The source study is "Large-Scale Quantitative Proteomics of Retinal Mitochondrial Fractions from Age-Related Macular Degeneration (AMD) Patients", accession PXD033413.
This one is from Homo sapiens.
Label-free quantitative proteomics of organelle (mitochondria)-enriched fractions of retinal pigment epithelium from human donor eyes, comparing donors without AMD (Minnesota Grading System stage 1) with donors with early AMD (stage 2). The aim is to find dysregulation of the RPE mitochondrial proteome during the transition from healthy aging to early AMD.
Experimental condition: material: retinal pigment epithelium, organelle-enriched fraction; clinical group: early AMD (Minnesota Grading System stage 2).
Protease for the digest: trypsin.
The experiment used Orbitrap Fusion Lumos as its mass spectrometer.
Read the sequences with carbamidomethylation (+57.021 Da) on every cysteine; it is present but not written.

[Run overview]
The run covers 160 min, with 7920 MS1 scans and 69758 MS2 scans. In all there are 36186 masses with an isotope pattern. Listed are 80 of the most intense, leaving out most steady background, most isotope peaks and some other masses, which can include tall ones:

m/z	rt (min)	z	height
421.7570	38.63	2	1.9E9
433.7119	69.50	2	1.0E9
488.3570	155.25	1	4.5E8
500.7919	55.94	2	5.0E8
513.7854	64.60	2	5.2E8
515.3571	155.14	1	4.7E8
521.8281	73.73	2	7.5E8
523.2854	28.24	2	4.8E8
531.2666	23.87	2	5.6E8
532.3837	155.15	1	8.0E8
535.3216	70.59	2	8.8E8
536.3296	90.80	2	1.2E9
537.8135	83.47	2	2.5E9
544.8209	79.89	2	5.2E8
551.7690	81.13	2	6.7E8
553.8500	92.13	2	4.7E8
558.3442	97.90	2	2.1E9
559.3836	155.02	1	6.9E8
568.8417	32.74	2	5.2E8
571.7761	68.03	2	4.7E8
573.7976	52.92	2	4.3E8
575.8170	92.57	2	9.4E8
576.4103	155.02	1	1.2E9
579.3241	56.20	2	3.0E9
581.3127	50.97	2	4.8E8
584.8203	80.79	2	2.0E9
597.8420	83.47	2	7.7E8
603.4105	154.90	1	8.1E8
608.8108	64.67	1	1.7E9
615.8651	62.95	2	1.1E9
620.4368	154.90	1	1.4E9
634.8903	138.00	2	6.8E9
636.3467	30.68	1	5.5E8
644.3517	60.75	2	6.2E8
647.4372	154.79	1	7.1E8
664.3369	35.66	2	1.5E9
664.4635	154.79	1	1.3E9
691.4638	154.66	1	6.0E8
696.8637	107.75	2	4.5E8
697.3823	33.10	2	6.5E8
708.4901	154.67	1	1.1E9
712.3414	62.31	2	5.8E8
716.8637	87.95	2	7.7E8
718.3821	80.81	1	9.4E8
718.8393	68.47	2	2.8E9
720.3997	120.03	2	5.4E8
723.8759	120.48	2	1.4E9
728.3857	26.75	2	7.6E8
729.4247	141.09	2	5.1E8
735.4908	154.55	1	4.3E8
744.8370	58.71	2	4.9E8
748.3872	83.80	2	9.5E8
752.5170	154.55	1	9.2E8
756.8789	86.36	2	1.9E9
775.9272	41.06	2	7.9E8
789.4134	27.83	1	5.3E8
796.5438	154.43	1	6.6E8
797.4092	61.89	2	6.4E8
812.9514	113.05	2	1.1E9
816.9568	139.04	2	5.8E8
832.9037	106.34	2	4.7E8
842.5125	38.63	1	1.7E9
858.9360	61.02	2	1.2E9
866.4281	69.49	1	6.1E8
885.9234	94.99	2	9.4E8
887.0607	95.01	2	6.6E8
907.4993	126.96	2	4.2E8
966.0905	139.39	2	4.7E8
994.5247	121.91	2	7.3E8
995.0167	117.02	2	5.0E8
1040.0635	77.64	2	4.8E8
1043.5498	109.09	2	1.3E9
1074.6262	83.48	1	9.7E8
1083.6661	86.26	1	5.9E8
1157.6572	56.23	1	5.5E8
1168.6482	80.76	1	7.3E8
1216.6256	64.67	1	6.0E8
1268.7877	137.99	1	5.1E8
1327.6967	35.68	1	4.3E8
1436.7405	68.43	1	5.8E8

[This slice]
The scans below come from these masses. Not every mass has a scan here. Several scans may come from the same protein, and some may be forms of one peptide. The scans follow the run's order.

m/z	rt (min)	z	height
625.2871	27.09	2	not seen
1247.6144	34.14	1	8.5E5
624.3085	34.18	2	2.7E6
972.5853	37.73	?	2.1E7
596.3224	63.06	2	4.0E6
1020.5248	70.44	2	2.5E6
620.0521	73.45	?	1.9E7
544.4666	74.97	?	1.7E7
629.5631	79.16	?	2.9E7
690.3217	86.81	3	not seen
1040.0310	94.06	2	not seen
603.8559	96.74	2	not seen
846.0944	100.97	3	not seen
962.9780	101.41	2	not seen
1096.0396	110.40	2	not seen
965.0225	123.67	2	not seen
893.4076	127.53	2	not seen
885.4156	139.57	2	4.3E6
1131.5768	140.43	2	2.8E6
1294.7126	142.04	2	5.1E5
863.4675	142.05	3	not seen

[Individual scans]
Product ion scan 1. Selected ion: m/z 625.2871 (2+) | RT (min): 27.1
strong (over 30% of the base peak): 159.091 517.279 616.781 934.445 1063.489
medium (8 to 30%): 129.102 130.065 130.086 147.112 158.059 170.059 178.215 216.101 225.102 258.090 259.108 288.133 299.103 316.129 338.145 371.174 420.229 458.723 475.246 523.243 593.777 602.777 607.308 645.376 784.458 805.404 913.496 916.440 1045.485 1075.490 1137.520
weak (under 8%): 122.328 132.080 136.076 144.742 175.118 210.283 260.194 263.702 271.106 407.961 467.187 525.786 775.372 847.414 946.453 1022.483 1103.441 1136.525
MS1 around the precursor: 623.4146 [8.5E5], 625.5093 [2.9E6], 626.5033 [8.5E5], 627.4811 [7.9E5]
Assigned peaks: 147.112 y1; 260.194 y2; 420.229 y3; 517.279 y4; 645.376 y5; 805.404 y6; 934.445 y7; 1063.489 y8; 316.129 b2; 129.102 y1-H2O; 130.086 y1-NH3; 916.440 y7-H2O; 458.723 y7-H2O 2+; 1045.485 y8-H2O; 523.243 y8-H2O 2+; 288.133 a2; 616.781 p-NH3 2+; 258.090 internal PC; 371.174 internal PCL; 159.091 immonium W
Shortlist: {"WEECKPCLK": 0.99}
From: Clusterin (CLU, P10909)

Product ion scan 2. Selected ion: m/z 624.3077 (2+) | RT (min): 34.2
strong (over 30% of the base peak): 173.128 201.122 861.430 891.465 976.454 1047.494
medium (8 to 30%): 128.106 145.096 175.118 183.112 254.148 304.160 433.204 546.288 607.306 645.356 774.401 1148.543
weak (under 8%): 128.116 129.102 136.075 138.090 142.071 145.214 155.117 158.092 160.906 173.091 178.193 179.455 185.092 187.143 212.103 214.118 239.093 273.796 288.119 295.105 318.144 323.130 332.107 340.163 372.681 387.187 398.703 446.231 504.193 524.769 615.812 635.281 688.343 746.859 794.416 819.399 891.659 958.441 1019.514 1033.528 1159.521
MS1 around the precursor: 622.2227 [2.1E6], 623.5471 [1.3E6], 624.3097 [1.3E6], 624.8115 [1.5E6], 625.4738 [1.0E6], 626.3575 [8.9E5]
Assigned peaks: 175.118 y1; 304.160 y2; 433.204 y3; 546.288 y4; 645.356 y5; 774.401 y6; 861.430 y7; 976.454 y8; 1047.494 y9; 1148.543 y10; 201.122 b2; 387.187 b4; 158.092 y1-NH3; 958.441 y8-H2O; 183.112 b2-H2O; 254.148 b3-H2O; 173.128 a2; 145.096 internal TA-CO; 173.091 internal TA; 288.119 internal TAD; 332.107 internal DSE
Shortlist: {"VTADSEVLEER": 0.99}
From: Complex I assembly factor TIMMDC1, mitochondrial (TIMMDC1, Q9NPL8)

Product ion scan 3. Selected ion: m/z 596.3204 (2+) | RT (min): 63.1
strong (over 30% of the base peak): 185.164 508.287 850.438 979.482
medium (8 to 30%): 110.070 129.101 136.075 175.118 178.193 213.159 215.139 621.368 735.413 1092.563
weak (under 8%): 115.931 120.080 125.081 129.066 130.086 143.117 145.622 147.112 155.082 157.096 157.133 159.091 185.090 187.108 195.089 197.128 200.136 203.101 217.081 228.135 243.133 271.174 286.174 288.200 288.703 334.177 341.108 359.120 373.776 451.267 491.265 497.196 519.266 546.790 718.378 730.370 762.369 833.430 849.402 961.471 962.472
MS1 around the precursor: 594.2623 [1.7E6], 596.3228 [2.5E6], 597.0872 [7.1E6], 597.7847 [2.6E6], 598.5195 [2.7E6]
Assigned peaks: 175.118 y1; 288.200 y2; 451.267 y3; 508.287 y4; 621.368 y5; 735.413 y6; 850.438 y7; 979.482 y8; 1092.563 y9; 546.790 y9 2+; 213.159 b2; 271.174 y2-NH3; 491.265 y4-NH3; 718.378 y6-NH3; 961.471 y8-H2O; 185.164 a2; 200.136 internal NI-CO; 215.139 internal LE-CO; 228.135 internal NI; 243.133 internal LE; 334.177 internal IGY; 341.108 internal EDN-H2O; 359.120 internal EDN; 136.075 immonium Y; 962.472 y8-H2O isotope
Shortlist: {"VLEDNIGYLR": 0.99}
From: Retinol-binding protein 3 (RBP3, P10745)

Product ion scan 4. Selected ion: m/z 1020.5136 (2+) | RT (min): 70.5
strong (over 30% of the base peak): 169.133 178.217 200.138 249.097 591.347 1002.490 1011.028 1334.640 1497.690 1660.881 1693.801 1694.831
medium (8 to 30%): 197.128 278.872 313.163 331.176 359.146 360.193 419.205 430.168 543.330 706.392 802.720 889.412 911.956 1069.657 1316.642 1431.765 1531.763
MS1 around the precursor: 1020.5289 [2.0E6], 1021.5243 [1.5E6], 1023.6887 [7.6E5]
Assigned peaks: 1334.640 y11; 1497.690 y12; 543.330 b5; 706.392 b6; 1431.765 b13; 1316.642 y11-H2O; 360.193 internal PVY
Shortlist: {"FAKPVYPGQTLQTEM(ox)WK": 0.90}
From: Peroxisomal multifunctional enzyme type 2 (HSD17B4, P51659)

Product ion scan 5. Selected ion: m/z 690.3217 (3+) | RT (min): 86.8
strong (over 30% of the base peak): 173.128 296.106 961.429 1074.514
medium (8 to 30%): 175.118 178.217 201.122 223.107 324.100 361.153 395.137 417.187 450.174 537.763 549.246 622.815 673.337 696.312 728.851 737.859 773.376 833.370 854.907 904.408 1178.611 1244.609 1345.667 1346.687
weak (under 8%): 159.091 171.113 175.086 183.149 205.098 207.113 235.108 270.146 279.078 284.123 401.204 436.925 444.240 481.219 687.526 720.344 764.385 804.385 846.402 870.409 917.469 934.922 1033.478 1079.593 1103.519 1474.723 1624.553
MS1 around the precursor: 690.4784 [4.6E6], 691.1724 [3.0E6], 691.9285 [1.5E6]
Assigned peaks: 175.118 y1; 450.174 y3; 549.246 y4; 696.312 y5; 833.370 y6; 417.187 y6 2+; 904.408 y7; 961.429 y8; 481.219 y8 2+; 1074.514 y9; 537.763 y9 2+; 1244.609 y11; 622.815 y11 2+; 1345.667 y12; 673.337 y12 2+; 1474.723 y13; 737.859 y13 2+; 773.376 y14 2+; 854.907 y15 2+; 934.922 y16 2+; 201.122 b2; 361.153 b3; 728.851 y13-H2O 2+; 846.402 y15-NH3 2+; 173.128 a2; 171.113 internal GL; 207.113 internal YA-CO; 235.108 internal YA; 296.106 internal CY-CO; 324.100 internal CY; 395.137 internal CYA; 401.204 internal ETGL
Shortlist: {"SICYAETGLLGAHFVCDR": 0.99}
From: Cytochrome b-c1 complex subunit 1, mitochondrial (UQCRC1, P31930)

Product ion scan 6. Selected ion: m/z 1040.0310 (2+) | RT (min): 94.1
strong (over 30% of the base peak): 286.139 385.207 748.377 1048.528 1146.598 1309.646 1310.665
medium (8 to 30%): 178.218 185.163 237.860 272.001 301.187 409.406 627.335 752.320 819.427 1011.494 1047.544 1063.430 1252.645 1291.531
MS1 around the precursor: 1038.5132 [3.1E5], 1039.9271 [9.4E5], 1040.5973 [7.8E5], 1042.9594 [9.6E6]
Assigned peaks: 748.377 y8; 819.427 y9; 1047.544 y11; 1146.598 y12; 1309.646 y13; 286.139 b3; 385.207 b4
Shortlist: {"GDIVISNAYVDLAPTSGTSAK": 0.90}
From: Peroxisomal multifunctional enzyme type 2 (HSD17B4, P51659)

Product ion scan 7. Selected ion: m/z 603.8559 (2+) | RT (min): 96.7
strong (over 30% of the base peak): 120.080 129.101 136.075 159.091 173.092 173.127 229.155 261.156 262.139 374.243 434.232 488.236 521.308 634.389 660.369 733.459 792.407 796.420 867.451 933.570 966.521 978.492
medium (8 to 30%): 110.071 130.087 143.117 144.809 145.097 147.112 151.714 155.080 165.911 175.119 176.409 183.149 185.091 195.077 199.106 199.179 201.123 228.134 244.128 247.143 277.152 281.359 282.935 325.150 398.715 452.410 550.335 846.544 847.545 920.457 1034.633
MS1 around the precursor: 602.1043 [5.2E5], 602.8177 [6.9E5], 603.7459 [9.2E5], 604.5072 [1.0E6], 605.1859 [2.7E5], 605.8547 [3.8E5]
Assigned peaks: 147.112 y1; 261.156 y2; 374.243 y3; 521.308 y4; 634.389 y5; 733.459 y6; 846.544 y7; 933.570 y8; 1034.633 y9; 173.092 b2; 129.101 y1-H2O; 130.087 y1-NH3; 244.128 y2-NH3; 155.080 b2-H2O; 145.097 a2; 120.080 immonium F; 847.545 y7 isotope
Shortlist: {"ATTSIVLFLNK": 0.99}
From: Guanine nucleotide-binding protein G(t) subunit alpha-1 (GNAT1, P11488)

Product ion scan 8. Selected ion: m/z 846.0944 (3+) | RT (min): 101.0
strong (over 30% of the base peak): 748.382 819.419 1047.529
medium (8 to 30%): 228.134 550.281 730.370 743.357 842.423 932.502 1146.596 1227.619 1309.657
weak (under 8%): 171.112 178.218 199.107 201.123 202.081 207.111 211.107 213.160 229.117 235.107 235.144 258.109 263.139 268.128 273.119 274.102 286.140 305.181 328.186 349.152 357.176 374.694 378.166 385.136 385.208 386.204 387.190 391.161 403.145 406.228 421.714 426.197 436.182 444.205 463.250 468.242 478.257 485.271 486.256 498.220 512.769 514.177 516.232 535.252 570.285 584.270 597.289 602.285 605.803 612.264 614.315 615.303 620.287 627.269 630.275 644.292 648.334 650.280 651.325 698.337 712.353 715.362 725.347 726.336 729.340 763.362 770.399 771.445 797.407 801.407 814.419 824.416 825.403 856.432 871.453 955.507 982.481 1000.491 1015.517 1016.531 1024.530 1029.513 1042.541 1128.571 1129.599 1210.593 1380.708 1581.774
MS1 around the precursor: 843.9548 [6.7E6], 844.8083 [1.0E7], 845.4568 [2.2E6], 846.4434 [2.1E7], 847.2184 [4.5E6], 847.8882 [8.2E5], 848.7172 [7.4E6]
Relative to scan 6, the neutral mass is about 457.21 Da heavier. The peaks in common include scan 6's y8, y9, y11, y12 and y13. Shifted by that mass: scan 6's b3 to 743.357 (b7 here), b4 to 842.423 (b8 here).
Assigned peaks: 305.181 y3; 406.228 y4; 463.250 y5; 550.281 y6; 651.325 y7; 748.382 y8; 374.694 y8 2+; 819.419 y9; 932.502 y10; 1047.529 y11; 1146.596 y12; 1309.657 y13; 1380.708 y14; 1581.774 y16; 228.134 b2; 357.176 b3; 630.275 b6; 743.357 b7; 842.423 b8; 955.507 b9; 1042.541 b10; 1227.619 b12; 201.123 y2-NH3; 730.370 y8-H2O; 801.407 y9-H2O; 1029.513 y11-H2O; 211.107 b2-NH3; 498.220 b5-NH3; 612.264 b6-H2O; 725.347 b7-H2O; 824.416 b8-H2O; 825.403 b8-NH3; 1024.530 b10-H2O; 1210.593 b12-NH3; 715.362 a7; 171.112 internal PT-CO; 199.107 internal PT; 202.081 internal SN; 207.111 internal AY-CO; 213.160 internal IV; 229.117 internal DI; 235.107 internal AY; 235.144 internal YV-CO; 258.109 internal QE; 263.139 internal YV; 273.119 internal SNA; 274.102 internal TGD; 286.140 internal GDI; 328.186 internal DIV; 349.152 internal NAY; 378.166 internal YVD; 385.208 internal GDIV; 386.204 internal ISNA; 387.190 internal TGDI; 403.145 internal ETGD; 436.182 internal SNAY; 444.205 internal PTSGT
Shortlist: {"VQETGDIVISNAYVDLAPTSGTSAK": 0.99}
From: Peroxisomal multifunctional enzyme type 2 (HSD17B4, P51659)

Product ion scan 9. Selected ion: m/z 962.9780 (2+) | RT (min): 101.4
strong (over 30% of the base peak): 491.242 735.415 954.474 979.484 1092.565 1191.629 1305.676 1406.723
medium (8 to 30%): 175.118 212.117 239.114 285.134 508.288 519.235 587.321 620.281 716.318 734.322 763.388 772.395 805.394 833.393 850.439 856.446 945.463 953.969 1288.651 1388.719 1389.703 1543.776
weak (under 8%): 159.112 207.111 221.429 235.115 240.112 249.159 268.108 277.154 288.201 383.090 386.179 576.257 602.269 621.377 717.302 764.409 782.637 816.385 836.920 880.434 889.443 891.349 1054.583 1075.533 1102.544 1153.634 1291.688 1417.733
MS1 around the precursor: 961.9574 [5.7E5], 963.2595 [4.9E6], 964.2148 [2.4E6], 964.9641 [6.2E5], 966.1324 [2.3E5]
Compared with scan 3, this peptide measures about 733.32 Da heavier. The peaks in common include that scan's y1, y2, y4, y5, y6, y7, y8 and y9.
Assigned peaks: 175.118 y1; 288.201 y2; 508.288 y4; 621.377 y5; 735.415 y6; 850.439 y7; 979.484 y8; 1092.565 y9; 1191.629 y10; 1305.676 y11; 1406.723 y12; 1543.776 y13; 772.395 y13 2+; 889.443 y15 2+; 519.235 b4; 620.281 b5; 734.322 b6; 833.393 b7; 1075.533 b9; 587.321 y10-H2O 2+; 1288.651 y11-NH3; 1388.719 y12-H2O; 1389.703 y12-NH3; 763.388 y13-H2O 2+; 836.920 y14-H2O 2+; 880.434 y15-H2O 2+; 602.269 b5-H2O; 716.318 b6-H2O; 717.302 b6-NH3; 207.111 a2; 491.242 a4; 805.394 a7; 953.969 p-H2O 2+; 954.474 p-NH3 2+; 239.114 internal HT; 249.159 internal YL-CO; 277.154 internal YL; 285.134 internal FH; 386.179 internal FHT
Shortlist: {"FSFHTNVLEDNIGYLR": 0.99}
From: Retinol-binding protein 3 (RBP3, P10745)

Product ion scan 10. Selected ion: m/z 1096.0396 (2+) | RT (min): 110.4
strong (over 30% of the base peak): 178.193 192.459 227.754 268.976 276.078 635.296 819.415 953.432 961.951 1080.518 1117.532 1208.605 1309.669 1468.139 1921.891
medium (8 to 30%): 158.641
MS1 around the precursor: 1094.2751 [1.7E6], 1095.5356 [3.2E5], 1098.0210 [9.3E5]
Assigned peaks: 635.296 y5; 819.415 y7; 1208.605 y10; 1309.669 y11; 1921.891 y17
Shortlist: {"GLVPNTDGQTFEIAISNQMR": 0.90}
From: Meckelin (TMEM67, Q5HYA8)

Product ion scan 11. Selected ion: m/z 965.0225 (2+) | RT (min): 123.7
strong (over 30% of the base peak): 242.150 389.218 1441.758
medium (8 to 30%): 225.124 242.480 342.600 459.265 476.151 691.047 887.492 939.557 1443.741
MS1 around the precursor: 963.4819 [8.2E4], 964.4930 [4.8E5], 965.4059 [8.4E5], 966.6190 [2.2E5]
Assigned peaks: 459.265 y4; 887.492 y8; 1441.758 y13; 242.150 b2; 389.218 b3; 225.124 b2-NH3
Shortlist: {"LQFVPETQVSLLDNGLR": 0.90}
From: Cytochrome b-c1 complex subunit 1, mitochondrial (UQCRC1, P31930)

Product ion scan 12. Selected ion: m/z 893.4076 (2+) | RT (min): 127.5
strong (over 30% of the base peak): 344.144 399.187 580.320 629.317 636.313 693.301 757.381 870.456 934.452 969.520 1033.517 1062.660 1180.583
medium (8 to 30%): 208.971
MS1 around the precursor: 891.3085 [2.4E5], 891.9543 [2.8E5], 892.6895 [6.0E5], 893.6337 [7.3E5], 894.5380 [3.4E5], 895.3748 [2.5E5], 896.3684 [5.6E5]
Assigned peaks: 693.301 y5; 934.452 y7; 1033.517 y8; 1180.583 y9; 344.144 b3; 870.456 y7-CH4SO; 969.520 y8-CH4SO
Shortlist: {"IDDMMFVLQGQWM(ox)R": 0.90}
From: Cytochrome b-c1 complex subunit 1, mitochondrial (UQCRC1, P31930)

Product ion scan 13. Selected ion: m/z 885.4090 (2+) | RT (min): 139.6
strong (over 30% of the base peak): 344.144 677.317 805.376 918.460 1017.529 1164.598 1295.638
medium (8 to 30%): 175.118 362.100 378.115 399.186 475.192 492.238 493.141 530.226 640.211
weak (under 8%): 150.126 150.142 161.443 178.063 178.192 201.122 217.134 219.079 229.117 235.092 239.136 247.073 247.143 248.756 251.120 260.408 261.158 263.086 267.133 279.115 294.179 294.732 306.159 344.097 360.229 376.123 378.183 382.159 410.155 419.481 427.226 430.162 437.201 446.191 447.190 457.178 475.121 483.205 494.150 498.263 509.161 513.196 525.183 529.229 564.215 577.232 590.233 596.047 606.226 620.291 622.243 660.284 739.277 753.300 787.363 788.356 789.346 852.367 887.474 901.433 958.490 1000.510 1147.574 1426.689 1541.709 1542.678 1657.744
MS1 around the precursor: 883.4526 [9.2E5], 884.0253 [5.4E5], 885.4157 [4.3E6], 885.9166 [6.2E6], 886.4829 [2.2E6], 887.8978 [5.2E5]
Compared with scan 12, the neutral mass is about 16.00 Da lighter. The peaks in common include that scan's b3. Moved by the same mass: that scan's y5 to 677.317, y7 to 918.460, y8 to 1017.529, y9 to 1164.598.
Assigned peaks: 175.118 y1; 306.159 y2; 492.238 y3; 620.291 y4; 677.317 y5; 805.376 y6; 918.460 y7; 1017.529 y8; 1164.598 y9; 1295.638 y10; 1426.689 y11; 1541.709 y12; 229.117 b2; 344.144 b3; 475.192 b4; 606.226 b5; 753.300 b6; 852.367 b7; 660.284 y5-NH3; 788.356 y6-NH3; 901.433 y7-NH3; 1000.510 y8-NH3; 1147.574 y9-NH3; 457.178 b4-H2O; 201.122 a2; 447.190 a4; 219.079 internal DM-CO; 235.092 internal MM-CO; 247.073 internal DM; 247.143 internal FV; 251.120 internal MF-CO; 263.086 internal MM; 279.115 internal MF; 360.229 internal FVL; 362.100 internal DDM; 378.115 internal DMM; 378.183 internal MFV; 410.155 internal MMF; 427.226 internal LQGQ; 493.141 internal DDMM; 525.183 internal DMMF
Shortlist: {"IDDMMFVLQGQWMR": 0.99}
From: Cytochrome b-c1 complex subunit 1, mitochondrial (UQCRC1, P31930)

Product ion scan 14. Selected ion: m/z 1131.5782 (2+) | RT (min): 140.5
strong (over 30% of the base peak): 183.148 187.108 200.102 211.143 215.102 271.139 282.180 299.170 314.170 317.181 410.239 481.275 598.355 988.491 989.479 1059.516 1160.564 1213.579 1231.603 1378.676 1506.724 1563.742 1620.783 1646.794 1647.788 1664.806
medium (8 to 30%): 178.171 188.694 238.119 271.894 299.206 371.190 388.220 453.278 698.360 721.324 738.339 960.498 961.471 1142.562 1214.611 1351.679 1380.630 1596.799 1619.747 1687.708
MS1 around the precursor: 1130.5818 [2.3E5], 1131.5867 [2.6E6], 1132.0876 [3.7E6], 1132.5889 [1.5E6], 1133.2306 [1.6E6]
Assigned peaks: 317.181 y3; 388.220 y4; 598.355 y6; 215.102 b2; 314.170 b3; 738.339 b6; 988.491 b8; 1059.516 b9; 1160.564 b10; 1231.603 b11; 1378.676 b12; 1506.724 b13; 1563.742 b14; 1664.806 b15; 299.170 y3-H2O; 371.190 y4-NH3; 721.324 b6-NH3; 1142.562 b10-H2O; 1213.579 b11-H2O; 1646.794 b15-H2O; 1647.788 b15-NH3; 187.108 a2; 183.148 internal PL-CO; 200.102 internal AQ; 211.143 internal PL; 271.139 internal AQA; 282.180 internal PLA; 410.239 internal PLAQ; 481.275 internal PLAQA
Shortlist: {"DVVFNYLHATAFQGTPLAQAV": 0.99}
From: Cytochrome b-c1 complex subunit 1, mitochondrial (UQCRC1, P31930)

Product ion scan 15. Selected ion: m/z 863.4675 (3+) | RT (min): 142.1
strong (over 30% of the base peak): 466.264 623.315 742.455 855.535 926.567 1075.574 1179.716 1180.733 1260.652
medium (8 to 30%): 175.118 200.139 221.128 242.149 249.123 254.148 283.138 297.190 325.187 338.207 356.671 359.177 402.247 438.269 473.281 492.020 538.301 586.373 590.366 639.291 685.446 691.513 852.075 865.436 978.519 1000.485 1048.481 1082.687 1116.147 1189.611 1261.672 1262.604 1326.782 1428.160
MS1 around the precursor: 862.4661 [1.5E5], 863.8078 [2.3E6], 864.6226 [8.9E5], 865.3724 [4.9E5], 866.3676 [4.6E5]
Assigned peaks: 175.118 y1; 402.247 y4; 473.281 y5; 586.373 y6; 685.446 y7; 742.455 y8; 855.535 y9; 926.567 y10; 1082.687 y12; 1179.716 y13; 590.366 y13 2+; 1326.782 y14; 249.123 b2; 1000.485 b10; 1262.604 b12; 221.128 a2; 242.149 internal ALG; 254.148 internal PGV; 283.138 internal PGQ; 325.187 internal PGVA; 438.269 internal PGVAL
Shortlist: {"TFIPGQGNNAYVFPGVALGVIAGGIR": 0.99}
From: NADP-dependent malic enzyme, mitochondrial (ME3, Q16798)

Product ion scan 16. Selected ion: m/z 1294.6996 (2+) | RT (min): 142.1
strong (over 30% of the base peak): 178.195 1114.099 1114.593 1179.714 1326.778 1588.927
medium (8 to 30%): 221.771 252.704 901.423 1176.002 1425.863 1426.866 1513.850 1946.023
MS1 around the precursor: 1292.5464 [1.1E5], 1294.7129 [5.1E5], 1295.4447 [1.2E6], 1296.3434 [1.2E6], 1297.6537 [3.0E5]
Assigned peaks: 1179.714 y13; 1326.778 y14; 1425.863 y15; 1588.927 y16; 1114.099 y23 2+; 1114.593 y23 2+ isotope; 1426.866 y15 isotope
Shortlist: {"TFIPGQGNNAYVFPGVALGVIAGGIR": 0.60}
From: NADP-dependent malic enzyme, mitochondrial (ME3, Q16798), if the peptide is right

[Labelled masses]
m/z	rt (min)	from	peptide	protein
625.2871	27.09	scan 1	WEECKPCLK	CLU
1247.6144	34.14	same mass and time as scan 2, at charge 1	VTADSEVLEER	TIMMDC1
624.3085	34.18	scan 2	VTADSEVLEER	TIMMDC1
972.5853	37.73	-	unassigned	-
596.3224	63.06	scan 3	VLEDNIGYLR	RBP3
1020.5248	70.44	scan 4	FAKPVYPGQTLQTEM(ox)WK	HSD17B4
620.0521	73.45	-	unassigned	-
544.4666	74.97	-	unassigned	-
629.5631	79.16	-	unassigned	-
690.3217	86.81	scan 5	SICYAETGLLGAHFVCDR	UQCRC1
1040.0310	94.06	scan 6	GDIVISNAYVDLAPTSGTSAK	HSD17B4
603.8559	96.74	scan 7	ATTSIVLFLNK	GNAT1
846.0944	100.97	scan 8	VQETGDIVISNAYVDLAPTSGTSAK	HSD17B4
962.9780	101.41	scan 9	FSFHTNVLEDNIGYLR	RBP3
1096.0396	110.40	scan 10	GLVPNTDGQTFEIAISNQMR	TMEM67
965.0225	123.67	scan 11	LQFVPETQVSLLDNGLR	UQCRC1
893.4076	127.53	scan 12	IDDMMFVLQGQWM(ox)R	UQCRC1
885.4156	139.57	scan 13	IDDMMFVLQGQWMR	UQCRC1
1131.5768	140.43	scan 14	DVVFNYLHATAFQGTPLAQAV	UQCRC1
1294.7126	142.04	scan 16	TFIPGQGNNAYVFPGVALGVIAGGIR (uncertain)	ME3, if the peptide is right
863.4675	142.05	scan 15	TFIPGQGNNAYVFPGVALGVIAGGIR	ME3

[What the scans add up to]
- Scans 3 and 9: 2 peptides of Retinol-binding protein 3 (RBP3, P10745). These scans cover residues 1031-1046 of its 1247 residues.
- Scans 4, 6 and 8: 3 peptides of Peroxisomal multifunctional enzyme type 2 (HSD17B4, P51659). These scans cover residues 563-579 and 590-614 of its 736 residues.
- Scans 5, 11, 12, 13 and 14: 4 peptides of Cytochrome b-c1 complex subunit 1, mitochondrial (UQCRC1, P31930). These scans cover residues 42-58, 181-201, 345-362 and 365-378 of its 480 residues.